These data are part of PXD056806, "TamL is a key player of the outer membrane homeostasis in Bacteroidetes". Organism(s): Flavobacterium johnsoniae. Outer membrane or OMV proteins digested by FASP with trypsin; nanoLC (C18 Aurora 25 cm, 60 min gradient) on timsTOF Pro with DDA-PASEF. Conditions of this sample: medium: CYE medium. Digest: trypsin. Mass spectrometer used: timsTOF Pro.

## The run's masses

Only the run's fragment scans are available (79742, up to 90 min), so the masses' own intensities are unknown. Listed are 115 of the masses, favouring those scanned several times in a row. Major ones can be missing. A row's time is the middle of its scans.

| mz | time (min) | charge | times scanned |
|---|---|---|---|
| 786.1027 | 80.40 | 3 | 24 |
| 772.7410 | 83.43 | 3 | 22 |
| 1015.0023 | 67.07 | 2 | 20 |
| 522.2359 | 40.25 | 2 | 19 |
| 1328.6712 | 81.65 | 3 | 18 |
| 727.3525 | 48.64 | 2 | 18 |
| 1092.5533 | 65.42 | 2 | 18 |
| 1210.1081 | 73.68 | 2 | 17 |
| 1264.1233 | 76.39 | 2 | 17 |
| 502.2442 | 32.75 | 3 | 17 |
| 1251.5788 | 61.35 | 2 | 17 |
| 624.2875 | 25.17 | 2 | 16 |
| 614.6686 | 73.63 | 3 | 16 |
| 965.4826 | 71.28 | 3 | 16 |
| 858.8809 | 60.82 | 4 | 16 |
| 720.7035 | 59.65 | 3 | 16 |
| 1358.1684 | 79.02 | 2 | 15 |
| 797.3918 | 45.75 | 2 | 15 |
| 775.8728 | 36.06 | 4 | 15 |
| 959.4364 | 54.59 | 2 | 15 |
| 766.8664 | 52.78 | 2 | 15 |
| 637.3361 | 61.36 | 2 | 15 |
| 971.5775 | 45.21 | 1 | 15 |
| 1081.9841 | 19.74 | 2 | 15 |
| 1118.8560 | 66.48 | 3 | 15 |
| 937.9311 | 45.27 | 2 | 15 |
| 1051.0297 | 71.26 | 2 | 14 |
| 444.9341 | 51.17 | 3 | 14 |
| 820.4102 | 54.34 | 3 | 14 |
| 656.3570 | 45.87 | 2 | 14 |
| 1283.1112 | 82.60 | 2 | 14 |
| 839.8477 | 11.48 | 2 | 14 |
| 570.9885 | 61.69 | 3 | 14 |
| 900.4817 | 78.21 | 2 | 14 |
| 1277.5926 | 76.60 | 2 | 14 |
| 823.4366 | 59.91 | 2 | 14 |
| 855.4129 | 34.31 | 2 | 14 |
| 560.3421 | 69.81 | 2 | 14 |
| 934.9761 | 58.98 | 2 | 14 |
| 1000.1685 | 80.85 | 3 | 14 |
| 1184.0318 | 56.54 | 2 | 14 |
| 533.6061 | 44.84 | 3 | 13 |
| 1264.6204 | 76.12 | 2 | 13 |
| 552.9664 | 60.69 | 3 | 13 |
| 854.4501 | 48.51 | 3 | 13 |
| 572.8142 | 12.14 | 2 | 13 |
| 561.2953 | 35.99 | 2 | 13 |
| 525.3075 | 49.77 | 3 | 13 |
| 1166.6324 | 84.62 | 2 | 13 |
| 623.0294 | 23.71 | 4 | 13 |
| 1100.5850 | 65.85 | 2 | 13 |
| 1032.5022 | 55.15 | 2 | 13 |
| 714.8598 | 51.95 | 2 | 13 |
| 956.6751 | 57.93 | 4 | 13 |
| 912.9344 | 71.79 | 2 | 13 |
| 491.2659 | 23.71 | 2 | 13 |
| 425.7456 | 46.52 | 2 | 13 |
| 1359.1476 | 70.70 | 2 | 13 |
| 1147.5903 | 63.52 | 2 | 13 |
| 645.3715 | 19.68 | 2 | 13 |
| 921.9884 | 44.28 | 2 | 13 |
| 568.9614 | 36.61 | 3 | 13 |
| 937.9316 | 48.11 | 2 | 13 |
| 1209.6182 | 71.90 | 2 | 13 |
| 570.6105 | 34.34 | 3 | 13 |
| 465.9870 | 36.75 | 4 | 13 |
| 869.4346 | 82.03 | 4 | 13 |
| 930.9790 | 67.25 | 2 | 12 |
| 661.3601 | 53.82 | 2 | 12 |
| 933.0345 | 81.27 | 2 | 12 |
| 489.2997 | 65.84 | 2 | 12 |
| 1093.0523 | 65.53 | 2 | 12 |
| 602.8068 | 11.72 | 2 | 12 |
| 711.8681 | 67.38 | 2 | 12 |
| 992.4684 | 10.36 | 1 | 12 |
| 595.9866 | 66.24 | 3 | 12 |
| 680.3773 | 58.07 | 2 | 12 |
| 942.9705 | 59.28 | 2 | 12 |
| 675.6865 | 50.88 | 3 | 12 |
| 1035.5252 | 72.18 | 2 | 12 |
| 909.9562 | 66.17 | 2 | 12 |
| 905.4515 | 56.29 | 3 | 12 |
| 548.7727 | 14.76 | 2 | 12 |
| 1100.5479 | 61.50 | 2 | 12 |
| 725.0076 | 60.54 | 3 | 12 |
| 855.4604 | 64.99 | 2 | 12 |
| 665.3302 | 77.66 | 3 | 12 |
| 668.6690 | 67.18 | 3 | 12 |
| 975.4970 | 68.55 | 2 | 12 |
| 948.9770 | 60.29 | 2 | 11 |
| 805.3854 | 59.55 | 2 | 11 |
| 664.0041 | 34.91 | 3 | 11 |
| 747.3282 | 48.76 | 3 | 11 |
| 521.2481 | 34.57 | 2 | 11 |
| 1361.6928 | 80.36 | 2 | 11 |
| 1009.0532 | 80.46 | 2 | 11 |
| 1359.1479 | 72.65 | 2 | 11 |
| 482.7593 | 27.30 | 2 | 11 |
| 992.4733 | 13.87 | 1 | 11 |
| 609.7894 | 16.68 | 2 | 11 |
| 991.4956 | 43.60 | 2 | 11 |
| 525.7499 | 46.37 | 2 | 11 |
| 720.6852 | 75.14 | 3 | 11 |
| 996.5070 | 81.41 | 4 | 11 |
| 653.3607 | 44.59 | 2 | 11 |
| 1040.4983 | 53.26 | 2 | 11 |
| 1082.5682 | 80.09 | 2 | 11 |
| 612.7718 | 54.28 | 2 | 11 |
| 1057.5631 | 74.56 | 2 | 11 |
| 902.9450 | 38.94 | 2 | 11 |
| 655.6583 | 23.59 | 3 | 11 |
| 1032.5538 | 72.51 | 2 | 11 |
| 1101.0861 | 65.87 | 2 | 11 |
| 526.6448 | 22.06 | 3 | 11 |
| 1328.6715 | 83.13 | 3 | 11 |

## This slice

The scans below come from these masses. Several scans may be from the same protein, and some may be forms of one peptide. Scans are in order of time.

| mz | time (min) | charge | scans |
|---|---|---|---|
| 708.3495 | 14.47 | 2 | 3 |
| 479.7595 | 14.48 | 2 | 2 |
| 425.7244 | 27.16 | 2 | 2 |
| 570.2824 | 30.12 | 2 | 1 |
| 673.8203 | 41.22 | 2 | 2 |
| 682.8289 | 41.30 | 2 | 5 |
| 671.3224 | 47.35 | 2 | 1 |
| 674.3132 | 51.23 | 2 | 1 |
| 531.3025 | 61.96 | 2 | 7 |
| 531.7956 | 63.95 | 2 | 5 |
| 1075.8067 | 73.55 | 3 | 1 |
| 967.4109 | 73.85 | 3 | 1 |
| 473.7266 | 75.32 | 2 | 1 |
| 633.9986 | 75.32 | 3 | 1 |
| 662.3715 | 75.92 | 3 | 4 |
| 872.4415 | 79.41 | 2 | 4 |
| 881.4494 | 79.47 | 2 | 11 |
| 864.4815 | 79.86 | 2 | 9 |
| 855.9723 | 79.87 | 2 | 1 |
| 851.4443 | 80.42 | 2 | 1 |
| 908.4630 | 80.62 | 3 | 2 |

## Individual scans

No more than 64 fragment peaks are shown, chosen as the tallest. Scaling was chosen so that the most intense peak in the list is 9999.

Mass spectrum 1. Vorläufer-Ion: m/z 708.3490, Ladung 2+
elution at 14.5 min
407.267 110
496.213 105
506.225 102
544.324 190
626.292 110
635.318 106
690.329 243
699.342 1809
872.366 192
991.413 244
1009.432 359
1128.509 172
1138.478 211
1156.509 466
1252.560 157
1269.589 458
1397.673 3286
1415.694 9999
Call: QAEEEREHFLK
Certainty: fairly high
Other candidates: none
Identified fragments:
m/z 407.267: y3
m/z 496.213: b8-H2O++
m/z 544.324: y4
m/z 626.292: b10-H2O++
m/z 635.318: y10-H2O++
m/z 699.342: p-H2O++
m/z 872.366: b7
m/z 991.413: b8-H2O
m/z 1009.432: b8
m/z 1128.509: a9
m/z 1138.478: b9-H2O
m/z 1156.509: b9
m/z 1252.560: b10-NH3
m/z 1269.589: b10
m/z 1415.694: p

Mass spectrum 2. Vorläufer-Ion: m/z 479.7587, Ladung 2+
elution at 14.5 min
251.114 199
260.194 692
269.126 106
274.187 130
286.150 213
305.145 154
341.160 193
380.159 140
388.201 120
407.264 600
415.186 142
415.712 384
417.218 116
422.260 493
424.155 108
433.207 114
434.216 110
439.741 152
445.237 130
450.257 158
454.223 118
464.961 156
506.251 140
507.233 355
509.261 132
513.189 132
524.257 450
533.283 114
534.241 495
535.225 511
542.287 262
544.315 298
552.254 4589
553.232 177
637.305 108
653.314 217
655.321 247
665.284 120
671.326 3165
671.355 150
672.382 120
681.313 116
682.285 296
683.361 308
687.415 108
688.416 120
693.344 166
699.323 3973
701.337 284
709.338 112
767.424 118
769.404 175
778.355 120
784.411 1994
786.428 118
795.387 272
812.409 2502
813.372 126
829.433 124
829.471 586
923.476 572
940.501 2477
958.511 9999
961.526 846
Relative to scan 1, this peptide measures about 457.18 Da lighter. The peaks in common include that scan's y3 and y4. Moved by the same mass: that scan's b7 to 415.186 (b3 here), b8 to 552.254 (b4 here), b9 to 699.323 (b5 here), b10 to 812.409 (b6 here).
Call: EREHFLK
Certainty: high
Other candidates: none
Identified fragments:
m/z 260.194: y2
m/z 269.126: b2-NH3
m/z 286.150: b2
m/z 341.160: b5-H2O++
m/z 407.264: y3
m/z 415.186: b3
m/z 524.257: a4
m/z 534.241: b4-H2O
m/z 535.225: b4-NH3
m/z 544.315: y4
m/z 552.254: b4
m/z 671.326: a5
m/z 681.313: b5-H2O
m/z 682.285: b5-NH3
m/z 699.323: b5
m/z 784.411: a6
m/z 795.387: b6-NH3
m/z 812.409: b6
m/z 829.471: y6
m/z 958.511: p

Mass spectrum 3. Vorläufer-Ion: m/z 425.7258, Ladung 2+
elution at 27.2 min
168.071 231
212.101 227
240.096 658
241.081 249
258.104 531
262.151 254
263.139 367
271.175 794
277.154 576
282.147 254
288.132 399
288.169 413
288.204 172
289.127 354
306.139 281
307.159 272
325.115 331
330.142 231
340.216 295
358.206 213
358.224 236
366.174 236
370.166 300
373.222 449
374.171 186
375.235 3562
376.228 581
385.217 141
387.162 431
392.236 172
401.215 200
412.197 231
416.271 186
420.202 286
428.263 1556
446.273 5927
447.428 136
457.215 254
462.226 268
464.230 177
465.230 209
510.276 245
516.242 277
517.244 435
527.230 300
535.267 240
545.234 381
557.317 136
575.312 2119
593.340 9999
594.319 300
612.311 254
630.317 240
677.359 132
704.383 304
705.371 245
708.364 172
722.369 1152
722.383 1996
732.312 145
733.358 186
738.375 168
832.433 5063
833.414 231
Call: QEFASLR
Certainty: high
Other candidates: none
Identified fragments:
m/z 240.096: b2-H2O
m/z 241.081: b2-NH3
m/z 271.175: y2-NH3
m/z 288.169: y5-H2O++
m/z 288.204: y2
m/z 358.206: y3-NH3
m/z 375.235: y3
m/z 387.162: b3-H2O
m/z 428.263: y4-H2O
m/z 446.273: y4
m/z 545.234: b5-H2O
m/z 593.340: y5
m/z 722.383: y6

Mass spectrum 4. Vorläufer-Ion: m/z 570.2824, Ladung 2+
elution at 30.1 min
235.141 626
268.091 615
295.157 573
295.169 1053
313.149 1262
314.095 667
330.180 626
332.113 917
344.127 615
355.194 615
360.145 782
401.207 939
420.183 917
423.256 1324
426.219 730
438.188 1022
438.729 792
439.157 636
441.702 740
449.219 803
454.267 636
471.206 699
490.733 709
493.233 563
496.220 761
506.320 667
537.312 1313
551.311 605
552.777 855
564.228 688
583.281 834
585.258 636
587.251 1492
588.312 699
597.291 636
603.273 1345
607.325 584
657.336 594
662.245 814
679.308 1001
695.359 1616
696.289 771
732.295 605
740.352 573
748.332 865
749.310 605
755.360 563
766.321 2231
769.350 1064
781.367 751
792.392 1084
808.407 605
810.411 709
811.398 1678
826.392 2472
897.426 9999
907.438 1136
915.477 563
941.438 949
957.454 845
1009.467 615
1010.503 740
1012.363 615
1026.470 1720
Call: LESDASNKYL
Certainty: high
Other candidates: none
Identified fragments:
m/z 295.169: y2
m/z 330.180: int SNK
m/z 423.256: y3
m/z 449.219: y8++
m/z 496.220: b9-NH3++
m/z 537.312: y4
m/z 585.258: b6-H2O
m/z 603.273: b6
m/z 695.359: y6
m/z 792.392: y7-H2O
m/z 810.411: y7
m/z 897.426: y8
m/z 1009.467: y9-NH3
m/z 1026.470: y9

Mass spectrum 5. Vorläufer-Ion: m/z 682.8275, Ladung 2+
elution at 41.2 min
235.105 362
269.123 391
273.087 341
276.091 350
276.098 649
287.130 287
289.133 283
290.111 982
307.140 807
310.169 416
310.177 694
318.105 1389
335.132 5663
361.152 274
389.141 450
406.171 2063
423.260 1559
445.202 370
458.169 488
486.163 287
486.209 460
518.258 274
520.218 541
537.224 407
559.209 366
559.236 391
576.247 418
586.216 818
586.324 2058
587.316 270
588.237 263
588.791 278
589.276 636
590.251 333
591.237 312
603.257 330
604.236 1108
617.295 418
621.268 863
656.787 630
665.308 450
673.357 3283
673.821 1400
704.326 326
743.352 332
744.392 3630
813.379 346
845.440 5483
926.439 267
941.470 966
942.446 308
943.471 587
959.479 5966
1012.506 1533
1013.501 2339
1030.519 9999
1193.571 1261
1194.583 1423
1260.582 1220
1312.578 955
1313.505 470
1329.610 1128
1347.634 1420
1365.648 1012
Call: NGYANTASYLYK
Certainty: high
Other candidates: none
Identified fragments:
m/z 235.105: int YA
m/z 307.140: a3
m/z 310.177: y2
m/z 318.105: b3-NH3
m/z 335.132: b3
m/z 389.141: b4-NH3
m/z 406.171: b4
m/z 423.260: y3
m/z 520.218: b5
m/z 586.324: y4
m/z 588.791: y10-NH3++
m/z 603.257: b6-H2O
m/z 604.236: b6-NH3
m/z 617.295: y11-NH3++
m/z 621.268: b6
m/z 673.357: y5
m/z 673.821: p-H2O++
m/z 744.392: y6
m/z 845.440: y7
m/z 941.470: y8-H2O
m/z 942.446: y8-NH3
m/z 959.479: y8
m/z 1012.506: y9-H2O
m/z 1013.501: y9-NH3
m/z 1030.519: y9
m/z 1193.571: y10
m/z 1194.583: y10 isotope

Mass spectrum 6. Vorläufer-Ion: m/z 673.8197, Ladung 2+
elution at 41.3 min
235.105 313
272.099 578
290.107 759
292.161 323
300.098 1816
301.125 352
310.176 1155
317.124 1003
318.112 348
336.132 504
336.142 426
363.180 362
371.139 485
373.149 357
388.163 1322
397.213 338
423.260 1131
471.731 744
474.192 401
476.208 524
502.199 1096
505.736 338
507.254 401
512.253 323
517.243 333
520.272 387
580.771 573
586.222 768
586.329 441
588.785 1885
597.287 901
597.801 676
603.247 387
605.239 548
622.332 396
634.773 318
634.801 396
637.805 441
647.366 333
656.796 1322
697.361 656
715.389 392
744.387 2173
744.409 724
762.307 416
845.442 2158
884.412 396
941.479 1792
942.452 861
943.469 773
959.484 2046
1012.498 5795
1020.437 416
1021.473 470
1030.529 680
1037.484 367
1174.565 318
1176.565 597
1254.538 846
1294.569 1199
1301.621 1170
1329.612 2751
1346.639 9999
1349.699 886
Call: no reliable match

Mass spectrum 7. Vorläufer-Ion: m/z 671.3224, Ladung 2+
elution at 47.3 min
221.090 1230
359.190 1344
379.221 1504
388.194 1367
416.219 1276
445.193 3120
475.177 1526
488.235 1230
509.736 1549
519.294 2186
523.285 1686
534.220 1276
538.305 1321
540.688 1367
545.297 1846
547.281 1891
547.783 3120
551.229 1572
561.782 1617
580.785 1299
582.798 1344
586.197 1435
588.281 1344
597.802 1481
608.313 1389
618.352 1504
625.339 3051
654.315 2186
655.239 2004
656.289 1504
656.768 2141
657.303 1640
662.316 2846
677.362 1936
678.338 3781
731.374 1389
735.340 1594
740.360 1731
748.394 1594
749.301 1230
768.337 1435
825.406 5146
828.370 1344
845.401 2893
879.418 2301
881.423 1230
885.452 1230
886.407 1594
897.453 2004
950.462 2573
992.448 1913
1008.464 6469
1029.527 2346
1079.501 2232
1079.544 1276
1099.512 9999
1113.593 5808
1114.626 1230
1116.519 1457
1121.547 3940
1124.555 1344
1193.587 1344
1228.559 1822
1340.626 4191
Relative to scan 4, the neutral mass is about 202.08 Da heavier. Moved by the same mass: that scan's y3 to 625.339 (y5 here), y6 to 897.453 (y8 here), y8 to 1099.512 (y10 here), y9 to 1228.559 (y11 here).
Call: LESDASNKYLAM
Certainty: high
Other candidates: none
Identified fragments:
m/z 445.193: b4
m/z 519.294: int NKYL
m/z 588.281: b11-NH3++
m/z 608.313: y5-NH3
m/z 625.339: y5
m/z 662.316: p-H2O++
m/z 828.370: b8-NH3
m/z 845.401: b8
m/z 897.453: y8
m/z 1008.464: b9
m/z 1099.512: y10
m/z 1121.547: b10
m/z 1228.559: y11

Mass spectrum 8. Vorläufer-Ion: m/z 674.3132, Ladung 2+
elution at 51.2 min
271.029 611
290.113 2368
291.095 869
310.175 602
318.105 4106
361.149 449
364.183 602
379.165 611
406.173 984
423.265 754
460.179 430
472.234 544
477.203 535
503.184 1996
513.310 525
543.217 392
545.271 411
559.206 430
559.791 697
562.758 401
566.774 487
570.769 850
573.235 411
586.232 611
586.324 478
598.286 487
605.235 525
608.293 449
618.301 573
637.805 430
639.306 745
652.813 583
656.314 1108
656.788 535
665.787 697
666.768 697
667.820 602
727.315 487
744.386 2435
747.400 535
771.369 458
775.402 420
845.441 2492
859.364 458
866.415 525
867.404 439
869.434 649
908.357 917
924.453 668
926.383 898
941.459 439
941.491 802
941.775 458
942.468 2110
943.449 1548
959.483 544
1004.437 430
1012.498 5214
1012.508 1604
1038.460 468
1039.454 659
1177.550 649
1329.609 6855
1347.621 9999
Compared with scan 5, this peptide measures about 17.03 Da lighter. Recurring here: that scan's y2, y3, y4, y6, y7 and y8. Moved by the same mass: scan 5's b3 to 318.105, b5 to 503.184.
Call: N[-17.0265]GYANTASYLYK
Certainty: low
Other candidates: NGYAN[-17.0265]TASYLYK (very low)
Identified fragments (first sequence):
m/z 290.113: a3
m/z 310.175: y2
m/z 318.105: b3
m/z 364.183: y6-NH3++
m/z 406.173: int GYAN
m/z 423.265: y3
m/z 503.184: b5
m/z 586.232: b6-H2O
m/z 586.324: y4
m/z 744.386: y6
m/z 845.441: y7
m/z 908.357: b9-NH3
m/z 941.459: y8-H2O
m/z 942.468: y8-NH3
m/z 959.483: y8
m/z 1012.508: y9-H2O
m/z 1038.460: b10
m/z 1347.621: p

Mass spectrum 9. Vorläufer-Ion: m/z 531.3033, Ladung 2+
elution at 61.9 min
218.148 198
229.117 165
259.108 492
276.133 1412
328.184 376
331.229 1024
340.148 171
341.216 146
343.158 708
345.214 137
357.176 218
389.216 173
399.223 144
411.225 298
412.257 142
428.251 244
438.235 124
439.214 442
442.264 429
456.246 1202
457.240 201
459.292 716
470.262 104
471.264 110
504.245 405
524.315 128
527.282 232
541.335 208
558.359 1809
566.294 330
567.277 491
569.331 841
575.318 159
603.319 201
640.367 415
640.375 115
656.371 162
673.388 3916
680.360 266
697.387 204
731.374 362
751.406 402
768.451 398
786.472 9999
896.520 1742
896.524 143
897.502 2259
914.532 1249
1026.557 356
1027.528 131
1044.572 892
Call: FQLDVQIAK
Certainty: high
Other candidates: none
Identified fragments:
m/z 218.148: y2
m/z 229.117: int LD
m/z 259.108: b2-NH3
m/z 276.133: b2
m/z 328.184: int LDV
m/z 331.229: y3
m/z 341.216: int VQI
m/z 343.158: int DVQ
m/z 357.176: int QLD
m/z 389.216: b3
m/z 412.257: int VQIA
m/z 442.264: y4-NH3
m/z 456.246: int QLDV
m/z 459.292: y4
m/z 504.245: b4
m/z 541.335: y5-NH3
m/z 558.359: y5
m/z 575.318: a5
m/z 603.319: b5
m/z 656.371: y6-NH3
m/z 673.388: y6
m/z 731.374: b6
m/z 768.451: y7-H2O
m/z 786.472: y7
m/z 896.520: y8-H2O
m/z 897.502: y8-NH3
m/z 914.532: y8

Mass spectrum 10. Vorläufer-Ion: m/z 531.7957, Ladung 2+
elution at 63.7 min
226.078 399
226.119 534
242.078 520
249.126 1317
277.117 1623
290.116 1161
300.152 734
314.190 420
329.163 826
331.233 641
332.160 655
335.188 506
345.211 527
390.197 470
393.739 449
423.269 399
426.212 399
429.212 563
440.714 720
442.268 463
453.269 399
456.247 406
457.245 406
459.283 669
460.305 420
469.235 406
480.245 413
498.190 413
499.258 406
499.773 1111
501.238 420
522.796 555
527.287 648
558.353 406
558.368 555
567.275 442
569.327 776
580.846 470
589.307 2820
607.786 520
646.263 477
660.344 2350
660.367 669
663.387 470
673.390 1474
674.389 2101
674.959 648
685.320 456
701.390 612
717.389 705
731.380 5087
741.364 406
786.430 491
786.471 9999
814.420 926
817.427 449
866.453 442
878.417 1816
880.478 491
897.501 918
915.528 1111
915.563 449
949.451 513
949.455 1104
Compared with scan 9, this peptide measures about 0.98 Da heavier. The peaks in common include scan 9's y3, y5, y6 and y7. Moved by the same mass: scan 9's b2 to 277.117, b3 to 390.197, y8 to 915.528.
Call: FQ[+0.9840]LDVQIAK
Certainty: high
Other candidates: none
Identified fragments:
m/z 249.126: a2
m/z 277.117: b2
m/z 331.233: y3
m/z 390.197: b3
m/z 393.739: y7++
m/z 442.268: y4-NH3
m/z 456.247: int LDVQ
m/z 522.796: p-H2O++
m/z 558.368: y5
m/z 673.390: y6
m/z 786.471: y7
m/z 897.501: y8-H2O
m/z 915.528: y8

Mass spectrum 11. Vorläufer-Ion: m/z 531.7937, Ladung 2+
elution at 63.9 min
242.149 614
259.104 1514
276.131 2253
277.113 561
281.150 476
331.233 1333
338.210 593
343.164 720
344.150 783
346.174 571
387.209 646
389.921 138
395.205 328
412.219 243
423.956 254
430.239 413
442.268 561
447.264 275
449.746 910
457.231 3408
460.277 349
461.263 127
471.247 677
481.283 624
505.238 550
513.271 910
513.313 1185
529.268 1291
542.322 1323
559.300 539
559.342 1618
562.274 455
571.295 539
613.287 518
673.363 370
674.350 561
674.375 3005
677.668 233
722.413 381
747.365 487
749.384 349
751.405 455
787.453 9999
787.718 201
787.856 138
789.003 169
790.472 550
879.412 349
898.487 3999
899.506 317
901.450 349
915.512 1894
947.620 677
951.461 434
Relative to scan 9, this peptide measures about 0.98 Da heavier. The peaks in common include scan 9's b2 and y3. Shifted by that mass: scan 9's y4 to 460.277, y5 to 559.342, y6 to 674.375, y7 to 787.453, y8 to 915.512.
Call: FQLDVQ[+0.9840]IAK
Certainty: high
Other candidates: none
Identified fragments:
m/z 242.149: int QL
m/z 259.104: b2-NH3
m/z 276.131: b2
m/z 331.233: y3
m/z 449.746: y8-NH3++
m/z 457.231: int LDVQ[+0.9840]
m/z 460.277: y4
m/z 542.322: y5-NH3
m/z 559.342: y5
m/z 674.375: y6
m/z 787.453: y7
m/z 898.487: y8-NH3
m/z 915.512: y8

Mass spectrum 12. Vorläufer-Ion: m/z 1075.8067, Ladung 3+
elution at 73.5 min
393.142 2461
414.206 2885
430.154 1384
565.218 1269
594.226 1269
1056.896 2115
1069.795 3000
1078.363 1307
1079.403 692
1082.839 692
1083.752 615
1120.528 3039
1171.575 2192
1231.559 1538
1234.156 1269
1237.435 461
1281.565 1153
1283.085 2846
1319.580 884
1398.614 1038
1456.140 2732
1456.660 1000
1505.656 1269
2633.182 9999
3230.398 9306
Call: AENDYATEDFMMWYVAEQREEEKNAR
Certainty: low
Other candidates: none
Identified fragments:
m/z 414.206: int EQR
m/z 430.154: b4
m/z 1069.795: p-H2O+++
m/z 1281.565: y20++
m/z 1398.614: y22++
m/z 1456.140: y23++

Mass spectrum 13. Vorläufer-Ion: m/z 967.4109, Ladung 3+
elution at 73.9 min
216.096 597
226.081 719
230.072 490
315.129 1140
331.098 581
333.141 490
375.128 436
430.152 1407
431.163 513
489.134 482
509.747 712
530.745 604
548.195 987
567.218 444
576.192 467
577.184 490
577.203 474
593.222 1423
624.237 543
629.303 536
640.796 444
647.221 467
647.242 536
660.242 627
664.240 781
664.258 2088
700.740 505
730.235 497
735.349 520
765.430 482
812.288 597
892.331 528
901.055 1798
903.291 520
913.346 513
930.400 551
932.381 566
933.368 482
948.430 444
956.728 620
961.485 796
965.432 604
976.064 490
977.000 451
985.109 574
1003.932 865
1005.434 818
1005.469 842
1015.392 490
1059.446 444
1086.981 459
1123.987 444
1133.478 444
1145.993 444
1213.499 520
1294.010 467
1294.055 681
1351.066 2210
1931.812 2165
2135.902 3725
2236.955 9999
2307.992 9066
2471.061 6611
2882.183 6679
Call: AENDYATEDFMM[+15.9949]WYVAEQREEEK
Certainty: low
Other candidates: AENDYATEDFM[+15.9949]MWYVAEQREEEK (very low)
Identified fragments (first sequence):
m/z 315.129: b3
m/z 430.152: b4
m/z 509.747: y8++
m/z 576.192: b5-NH3
m/z 593.222: b5
m/z 647.221: b6-NH3
m/z 664.258: b6
m/z 1003.932: y15++
m/z 1059.446: y16-H2O++
m/z 1145.993: y18-NH3++
m/z 2135.902: y16
m/z 2236.955: y17
m/z 2307.992: y18
m/z 2471.061: y19

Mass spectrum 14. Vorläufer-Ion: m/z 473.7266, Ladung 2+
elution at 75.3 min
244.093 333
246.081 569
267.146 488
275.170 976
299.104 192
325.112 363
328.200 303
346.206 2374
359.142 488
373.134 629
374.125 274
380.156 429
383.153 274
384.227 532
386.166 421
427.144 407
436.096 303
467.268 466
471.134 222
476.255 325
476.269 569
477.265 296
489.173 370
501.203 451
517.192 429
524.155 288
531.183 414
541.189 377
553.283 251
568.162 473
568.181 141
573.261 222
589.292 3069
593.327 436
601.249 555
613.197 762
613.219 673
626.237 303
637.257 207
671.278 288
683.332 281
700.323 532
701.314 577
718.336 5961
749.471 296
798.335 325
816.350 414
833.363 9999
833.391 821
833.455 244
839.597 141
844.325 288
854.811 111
Call: IDENEAAGK
Certainty: high
Other candidates: none
Identified fragments:
m/z 244.093: int EN
m/z 275.170: y3
m/z 328.200: y4-H2O
m/z 346.206: y4
m/z 373.134: int ENE
m/z 386.166: int NEAA
m/z 589.292: y6
m/z 601.249: b5
m/z 700.323: y7-H2O
m/z 701.314: y7-NH3
m/z 718.336: y7
m/z 833.363: y8

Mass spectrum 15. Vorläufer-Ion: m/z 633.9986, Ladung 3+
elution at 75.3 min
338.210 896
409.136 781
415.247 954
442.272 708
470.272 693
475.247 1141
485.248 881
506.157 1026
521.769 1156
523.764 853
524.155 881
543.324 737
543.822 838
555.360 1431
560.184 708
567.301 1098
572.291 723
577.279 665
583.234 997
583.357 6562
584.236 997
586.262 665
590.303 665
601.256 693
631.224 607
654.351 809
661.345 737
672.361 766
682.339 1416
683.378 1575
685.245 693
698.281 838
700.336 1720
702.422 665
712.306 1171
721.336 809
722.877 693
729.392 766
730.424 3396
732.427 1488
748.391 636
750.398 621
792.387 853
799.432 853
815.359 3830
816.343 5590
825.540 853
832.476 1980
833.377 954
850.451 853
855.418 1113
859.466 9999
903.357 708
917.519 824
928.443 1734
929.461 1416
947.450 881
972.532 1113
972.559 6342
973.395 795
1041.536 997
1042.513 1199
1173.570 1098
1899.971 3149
Call: RALELFELIDE[-18.0106]NEAAGK
Certainty: low
Other candidates: RALELFELID[-18.0106]ENEAAGK (very low); RALELFELIDENE[-18.0106]AAGK (very low)
Identified fragments (first sequence):
m/z 470.272: b4
m/z 475.247: y5
m/z 543.324: b9++
m/z 543.822: b9++ isotope
m/z 555.360: a5
m/z 577.279: y11-NH3++
m/z 583.357: b5
m/z 700.336: y7
m/z 730.424: b6
m/z 815.359: y8
m/z 859.466: b7
m/z 928.443: y9
m/z 972.559: b8
m/z 1041.536: y10

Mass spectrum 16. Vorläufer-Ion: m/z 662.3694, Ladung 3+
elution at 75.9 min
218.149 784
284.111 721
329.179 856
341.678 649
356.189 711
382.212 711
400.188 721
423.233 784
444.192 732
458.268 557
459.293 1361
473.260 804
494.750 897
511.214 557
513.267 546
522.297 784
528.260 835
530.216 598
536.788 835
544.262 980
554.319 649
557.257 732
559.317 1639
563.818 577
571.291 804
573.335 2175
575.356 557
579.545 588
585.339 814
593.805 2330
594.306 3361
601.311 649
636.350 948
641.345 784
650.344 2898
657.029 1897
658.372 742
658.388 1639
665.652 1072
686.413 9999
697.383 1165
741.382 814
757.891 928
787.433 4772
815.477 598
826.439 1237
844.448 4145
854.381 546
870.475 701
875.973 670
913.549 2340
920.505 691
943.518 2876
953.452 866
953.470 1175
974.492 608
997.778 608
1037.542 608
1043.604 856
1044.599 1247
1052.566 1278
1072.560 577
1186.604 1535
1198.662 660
Call: TRTSLVEGVENILNLQAK
Certainty: high
Other candidates: none
Identified fragments:
m/z 218.149: y2
m/z 329.179: y3-NH3
m/z 356.189: int NLQ
m/z 458.268: int RTSL
m/z 459.293: y4
m/z 536.788: b10++
m/z 559.317: b5
m/z 573.335: y5
m/z 593.805: b11++
m/z 594.306: b11++ isotope
m/z 641.345: b12-H2O++
m/z 650.344: b12++
m/z 658.388: b6
m/z 686.413: y6
m/z 787.433: b7
m/z 826.439: b8-H2O
m/z 844.448: b8
m/z 875.973: b16-NH3++
m/z 913.549: y8
m/z 943.518: b9
m/z 1072.560: b10
m/z 1186.604: b11
m/z 1198.662: y11

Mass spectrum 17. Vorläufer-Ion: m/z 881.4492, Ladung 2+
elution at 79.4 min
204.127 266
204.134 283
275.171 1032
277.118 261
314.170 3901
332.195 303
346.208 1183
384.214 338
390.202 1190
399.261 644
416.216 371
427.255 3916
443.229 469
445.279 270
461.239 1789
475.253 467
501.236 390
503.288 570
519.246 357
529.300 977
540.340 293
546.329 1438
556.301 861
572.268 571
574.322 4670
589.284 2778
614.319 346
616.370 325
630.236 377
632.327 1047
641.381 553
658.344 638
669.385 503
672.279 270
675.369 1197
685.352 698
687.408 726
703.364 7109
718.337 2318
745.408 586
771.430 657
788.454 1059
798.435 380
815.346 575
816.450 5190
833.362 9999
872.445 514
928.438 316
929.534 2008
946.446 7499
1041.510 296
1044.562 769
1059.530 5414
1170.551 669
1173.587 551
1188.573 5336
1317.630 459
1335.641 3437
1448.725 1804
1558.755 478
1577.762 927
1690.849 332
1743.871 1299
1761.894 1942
Compared with scan 14, the neutral mass is about 815.45 Da heavier. Recurring here: scan 14's y3, y4, y7 and y8.
Call: ALELFELIDENEAAGK
Certainty: high
Other candidates: none
Identified fragments:
m/z 204.134: y2
m/z 275.171: y3
m/z 277.118: int FE
m/z 314.170: b3
m/z 346.208: y4
m/z 390.202: int ELF
m/z 399.261: a4
m/z 427.255: b4
m/z 475.253: y5
m/z 503.288: int LELF
m/z 519.246: int ELFE
m/z 546.329: a5
m/z 572.268: y6-NH3
m/z 574.322: b5
m/z 675.369: a6
m/z 685.352: b6-H2O
m/z 703.364: b6
m/z 718.337: y7
m/z 788.454: a7
m/z 798.435: b7-H2O
m/z 815.346: y8-H2O
m/z 816.450: b7
m/z 833.362: y8
m/z 872.445: p-H2O++
m/z 928.438: y9-H2O
m/z 929.534: b8
m/z 946.446: y9
m/z 1041.510: y10-H2O
m/z 1044.562: b9
m/z 1059.530: y10
m/z 1170.551: y11-H2O
m/z 1188.573: y11
m/z 1317.630: y12-H2O
m/z 1335.641: y12
m/z 1448.725: y13
m/z 1558.755: b14
m/z 1577.762: y14
m/z 1690.849: y15
m/z 1761.894: p

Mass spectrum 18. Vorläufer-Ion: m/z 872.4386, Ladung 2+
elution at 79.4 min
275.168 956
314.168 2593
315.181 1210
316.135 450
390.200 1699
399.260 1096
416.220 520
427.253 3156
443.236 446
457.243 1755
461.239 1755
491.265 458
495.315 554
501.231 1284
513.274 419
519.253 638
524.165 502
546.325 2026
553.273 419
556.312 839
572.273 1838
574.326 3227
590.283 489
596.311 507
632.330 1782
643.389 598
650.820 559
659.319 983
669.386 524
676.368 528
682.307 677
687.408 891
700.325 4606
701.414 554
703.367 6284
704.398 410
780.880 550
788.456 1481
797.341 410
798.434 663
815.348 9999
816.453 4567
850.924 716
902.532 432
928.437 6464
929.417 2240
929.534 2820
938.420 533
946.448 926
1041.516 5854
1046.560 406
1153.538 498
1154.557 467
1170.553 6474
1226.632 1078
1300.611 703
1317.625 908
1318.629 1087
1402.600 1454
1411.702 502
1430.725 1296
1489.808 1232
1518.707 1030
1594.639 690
Against scan 17, this peptide measures about 18.02 Da lighter. The peaks in common include scan 17's b3, b4, b5, b6, b7, b8 and y3. Shifted by that mass: that scan's y5 to 457.243, y7 to 700.325, y8 to 815.348, y9 to 928.437, y10 to 1041.516.
Call: ALELFELIDENE[-18.0106]AAGK
Certainty: medium
Other candidates: ALELFELIDE[-18.0106]NEAAGK (very low)
Identified fragments (first sequence):
m/z 275.168: y3
m/z 314.168: b3
m/z 390.200: int ELF
m/z 399.260: a4
m/z 427.253: b4
m/z 457.243: y5
m/z 546.325: a5
m/z 553.273: y6-H2O
m/z 556.312: b5-H2O
m/z 574.326: b5
m/z 659.319: y12++
m/z 682.307: y7-H2O
m/z 700.325: y7
m/z 703.367: b6
m/z 788.456: a7
m/z 797.341: y8-H2O
m/z 798.434: b7-H2O
m/z 815.348: y8
m/z 816.453: b7
m/z 928.437: y9
m/z 929.534: b8
m/z 1041.516: y10
m/z 1153.538: y11-NH3
m/z 1170.553: y11
m/z 1300.611: y12-NH3
m/z 1317.625: y12
m/z 1318.629: y12 isotope
m/z 1430.725: y13

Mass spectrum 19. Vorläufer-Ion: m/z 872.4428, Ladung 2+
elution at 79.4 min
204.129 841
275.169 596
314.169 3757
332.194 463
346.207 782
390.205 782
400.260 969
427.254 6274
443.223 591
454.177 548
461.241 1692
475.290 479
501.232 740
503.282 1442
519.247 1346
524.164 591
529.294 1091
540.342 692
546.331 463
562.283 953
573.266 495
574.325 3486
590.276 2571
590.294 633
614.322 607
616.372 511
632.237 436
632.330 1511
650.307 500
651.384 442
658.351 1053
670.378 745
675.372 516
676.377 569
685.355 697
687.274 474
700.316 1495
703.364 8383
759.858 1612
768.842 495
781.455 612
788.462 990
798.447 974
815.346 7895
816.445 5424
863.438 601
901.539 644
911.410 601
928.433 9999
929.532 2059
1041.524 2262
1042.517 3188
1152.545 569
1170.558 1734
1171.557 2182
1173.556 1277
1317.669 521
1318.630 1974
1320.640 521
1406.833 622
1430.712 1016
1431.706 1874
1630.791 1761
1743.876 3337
Call: ALELFELIDE[-18.0106]NEAAGK
Certainty: low
Other candidates: ALELFELIDENE[-18.0106]AAGK (low); ALELFELID[-18.0106]ENEAAGK (very low)
Identified fragments (first sequence):
m/z 275.169: y3
m/z 314.169: b3
m/z 346.207: y4
m/z 427.254: b4
m/z 503.282: int LELF
m/z 574.325: b5
m/z 650.307: y12-H2O++
m/z 675.372: a6
m/z 685.355: b6-H2O
m/z 700.316: y7
m/z 703.364: b6
m/z 815.346: y8
m/z 816.445: b7
m/z 863.438: p-H2O++
m/z 901.539: a8
m/z 911.410: y9-NH3
m/z 928.433: y9
m/z 929.532: b8
m/z 1041.524: y10
m/z 1152.545: y11-H2O
m/z 1170.558: y11
m/z 1171.557: y11 isotope
m/z 1430.712: y13
m/z 1743.876: p

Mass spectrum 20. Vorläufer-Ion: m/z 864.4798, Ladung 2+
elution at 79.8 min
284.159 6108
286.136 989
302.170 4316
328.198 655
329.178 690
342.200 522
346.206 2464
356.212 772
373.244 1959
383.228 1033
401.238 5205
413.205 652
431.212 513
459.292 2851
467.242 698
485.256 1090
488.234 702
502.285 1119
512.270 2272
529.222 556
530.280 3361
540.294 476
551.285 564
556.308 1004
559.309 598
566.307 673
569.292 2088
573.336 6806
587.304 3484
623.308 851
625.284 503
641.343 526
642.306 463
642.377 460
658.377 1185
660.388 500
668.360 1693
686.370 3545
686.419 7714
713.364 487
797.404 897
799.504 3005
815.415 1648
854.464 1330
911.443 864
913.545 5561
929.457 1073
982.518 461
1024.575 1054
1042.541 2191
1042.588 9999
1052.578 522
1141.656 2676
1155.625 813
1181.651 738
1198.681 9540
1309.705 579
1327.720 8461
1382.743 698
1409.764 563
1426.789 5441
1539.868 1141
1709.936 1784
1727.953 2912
Against scan 16, the neutral mass is about 257.14 Da lighter. Shared peaks include that scan's y4, y5, y6, y8 and y11. Moved by the same mass: that scan's b5 to 302.170 (b3 here), b6 to 401.238 (b4 here), b7 to 530.280 (b5 here), b8 to 587.304 (b6 here), b9 to 686.370 (b7 here).
Call: TSLVEGVENILNLQAK
Certainty: high
Other candidates: none
Identified fragments:
m/z 284.159: b3-H2O
m/z 302.170: b3
m/z 328.198: y3-H2O
m/z 329.178: y3-NH3
m/z 342.200: int LVE
m/z 346.206: y3
m/z 373.244: a4
m/z 383.228: b4-H2O
m/z 401.238: b4
m/z 459.292: y4
m/z 502.285: a5
m/z 512.270: b5-H2O
m/z 530.280: b5
m/z 556.308: y5-NH3
m/z 559.309: a6
m/z 569.292: b6-H2O
m/z 573.336: y5
m/z 587.304: b6
m/z 658.377: a7
m/z 668.360: b7-H2O
m/z 686.370: b7
m/z 686.419: y6
m/z 797.404: b8-H2O
m/z 799.504: y7
m/z 815.415: b8
m/z 911.443: b9-H2O
m/z 913.545: y8
m/z 929.457: b9
m/z 1024.575: y9-H2O
m/z 1042.541: b10
m/z 1042.588: y9
m/z 1141.656: y10
m/z 1155.625: b11
m/z 1181.651: y11-NH3
m/z 1198.681: y11
m/z 1309.705: y12-H2O
m/z 1327.720: y12
m/z 1382.743: b13
m/z 1409.764: y13-NH3
m/z 1426.789: y13
m/z 1539.868: y14
m/z 1727.953: p

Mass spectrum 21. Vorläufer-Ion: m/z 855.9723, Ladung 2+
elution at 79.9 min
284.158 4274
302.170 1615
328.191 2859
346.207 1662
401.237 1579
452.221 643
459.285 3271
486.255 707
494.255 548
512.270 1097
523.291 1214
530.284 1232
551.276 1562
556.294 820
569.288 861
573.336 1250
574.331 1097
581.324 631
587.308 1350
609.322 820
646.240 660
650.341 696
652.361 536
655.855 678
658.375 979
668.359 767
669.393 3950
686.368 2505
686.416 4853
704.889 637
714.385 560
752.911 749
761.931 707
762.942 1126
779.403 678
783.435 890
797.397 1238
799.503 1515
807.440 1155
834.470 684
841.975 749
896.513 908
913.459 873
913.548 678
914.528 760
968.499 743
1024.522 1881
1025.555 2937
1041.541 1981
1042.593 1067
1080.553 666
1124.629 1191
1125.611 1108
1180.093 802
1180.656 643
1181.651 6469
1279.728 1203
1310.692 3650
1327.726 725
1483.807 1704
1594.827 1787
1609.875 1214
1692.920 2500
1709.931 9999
Against scan 20, the neutral mass is about 17.01 Da lighter. The peaks in common include that scan's b5, b6, b7, y3, y4, y5, y6 and y7. Shifted by that mass: that scan's y8 to 896.513, y9 to 1025.555, y10 to 1124.629, y11 to 1181.651, y12 to 1310.692.
Call: TSLVEGVEN[-17.0265]ILNLQAK
Certainty: medium
Other candidates: none
Identified fragments:
m/z 284.158: b3-H2O
m/z 302.170: b3
m/z 346.207: y3
m/z 401.237: b4
m/z 459.285: y4
m/z 512.270: b5-H2O
m/z 530.284: b5
m/z 569.288: b6-H2O
m/z 573.336: y5
m/z 587.308: b6
m/z 655.855: y12++
m/z 658.375: a7
m/z 668.359: b7-H2O
m/z 669.393: y6-NH3
m/z 686.368: b7
m/z 686.416: y6
m/z 752.911: y14-H2O++
m/z 761.931: y14++
m/z 797.397: b8-H2O
m/z 799.503: y7
m/z 896.513: y8
m/z 1025.555: y9
m/z 1124.629: y10
m/z 1181.651: y11
m/z 1310.692: y12
m/z 1609.875: y15

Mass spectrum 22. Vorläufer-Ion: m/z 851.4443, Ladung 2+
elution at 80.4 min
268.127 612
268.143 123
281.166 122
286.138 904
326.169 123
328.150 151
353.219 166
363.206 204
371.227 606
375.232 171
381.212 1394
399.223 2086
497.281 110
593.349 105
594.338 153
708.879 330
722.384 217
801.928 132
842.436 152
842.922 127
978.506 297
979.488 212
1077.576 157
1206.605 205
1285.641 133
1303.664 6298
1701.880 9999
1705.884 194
Against scan 3, the neutral mass is about 851.44 Da heavier. Shared peaks include scan 3's y3, y5 and y6.
Call: TPSIPEVQQEFASLR
Certainty: high
Other candidates: none
Identified fragments:
m/z 268.127: b3-H2O
m/z 286.138: b3
m/z 326.169: int PEV
m/z 371.227: a4
m/z 375.232: y3
m/z 381.212: b4-H2O
m/z 399.223: b4
m/z 593.349: y5
m/z 708.879: y12++
m/z 722.384: y6
m/z 842.436: p-H2O++
m/z 842.922: p-NH3++
m/z 978.506: y8
m/z 1077.576: y9
m/z 1206.605: y10
m/z 1285.641: y11-H2O
m/z 1303.664: y11
m/z 1701.880: p

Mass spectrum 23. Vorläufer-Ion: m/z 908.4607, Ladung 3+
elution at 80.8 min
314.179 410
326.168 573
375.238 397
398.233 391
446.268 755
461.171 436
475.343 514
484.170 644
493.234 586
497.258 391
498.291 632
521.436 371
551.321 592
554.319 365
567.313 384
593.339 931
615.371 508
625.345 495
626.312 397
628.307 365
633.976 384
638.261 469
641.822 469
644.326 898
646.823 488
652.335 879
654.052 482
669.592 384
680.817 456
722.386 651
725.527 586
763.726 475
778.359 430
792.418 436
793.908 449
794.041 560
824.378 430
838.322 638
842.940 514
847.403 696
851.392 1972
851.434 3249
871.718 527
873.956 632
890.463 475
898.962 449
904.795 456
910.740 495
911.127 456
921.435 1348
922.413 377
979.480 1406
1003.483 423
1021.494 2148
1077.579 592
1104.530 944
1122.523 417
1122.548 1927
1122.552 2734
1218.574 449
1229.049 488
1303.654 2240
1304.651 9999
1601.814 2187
Compared with scan 22, the neutral mass is about 1021.49 Da heavier. Recurring here: scan 22's y3, y5 and y6.
Call: YITDMGGIAVTPSIPEVQQ[+0.9840]EFASLR
Certainty: fairly high
Other candidates: none
Identified fragments:
m/z 375.238: y3
m/z 446.268: y4
m/z 493.234: b4
m/z 593.339: y5
m/z 644.326: y11-NH3++
m/z 722.386: y6
m/z 792.418: y14-H2O++
m/z 842.940: y15-H2O++
m/z 851.392: b8
m/z 851.434: y7
m/z 979.480: y8
m/z 1003.483: b10-H2O
m/z 1021.494: b10
m/z 1104.530: b11-H2O
m/z 1122.552: b11
m/z 1304.651: y11
m/z 1601.814: y14

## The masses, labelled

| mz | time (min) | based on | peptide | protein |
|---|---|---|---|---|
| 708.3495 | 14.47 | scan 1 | QAEEEREHFLK | Ferritin (A5FM49) |
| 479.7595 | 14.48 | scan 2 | EREHFLK | Ferritin (A5FM49) |
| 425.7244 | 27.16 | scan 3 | QEFASLR | Ferritin (A5FM49) |
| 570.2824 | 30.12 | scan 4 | LESDASNKYL | Ferritin (A5FM49) |
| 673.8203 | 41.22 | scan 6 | unlabelled | - |
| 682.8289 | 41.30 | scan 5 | NGYANTASYLYK | Ferritin (A5FM49) |
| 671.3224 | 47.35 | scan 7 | LESDASNKYLAM | Ferritin (A5FM49) |
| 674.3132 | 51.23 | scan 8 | N[-17.0265]GYANTASYLYK (uncertain) | Ferritin (A5FM49), if the peptide is right |
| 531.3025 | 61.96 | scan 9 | FQLDVQIAK | Ferritin (A5FM49) |
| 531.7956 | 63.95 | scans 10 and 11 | FQLDVQ[+0.9840]IAK | Ferritin (A5FM49) |
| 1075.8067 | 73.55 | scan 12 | AENDYATEDFMMWYVAEQREEEKNAR (uncertain) | Ferritin (A5FM49), if the peptide is right |
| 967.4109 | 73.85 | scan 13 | AENDYATEDFMM[+15.9949]WYVAEQREEEK (site uncertain) | Ferritin (A5FM49) |
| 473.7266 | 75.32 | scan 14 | IDENEAAGK | Ferritin (A5FM49) |
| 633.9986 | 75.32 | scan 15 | RALELFELIDE[-18.0106]NEAAGK (site uncertain) | Ferritin (A5FM49) |
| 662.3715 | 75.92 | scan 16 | TRTSLVEGVENILNLQAK | Ferritin (A5FM49) |
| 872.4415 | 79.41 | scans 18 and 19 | ALELFELIDENE[-18.0106]AAGK (site uncertain) | Ferritin (A5FM49) |
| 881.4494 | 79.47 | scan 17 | ALELFELIDENEAAGK | Ferritin (A5FM49) |
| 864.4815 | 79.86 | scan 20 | TSLVEGVENILNLQAK | Ferritin (A5FM49) |
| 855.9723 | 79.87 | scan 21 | TSLVEGVEN[-17.0265]ILNLQAK (uncertain) | Ferritin (A5FM49), if the peptide is right |
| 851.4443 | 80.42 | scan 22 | TPSIPEVQQEFASLR | Ferritin (A5FM49) |
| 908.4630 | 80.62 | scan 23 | YITDMGGIAVTPSIPEVQQ[+0.9840]EFASLR | Ferritin (A5FM49) |

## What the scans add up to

- Scans 1, 2, 3, 4, 5, 7, 9, 10, 11, 13, 14, 15, 16, 17, 18, 19, 20, 22 and 23: 15 peptides of Ferritin (Fjoh_0690, A5FM49). These scans cover residues 7-36, 43-65, 69-93, 119-141 and 145-170 of its 172 residues. Scans 8, 12 and 21 may belong here too.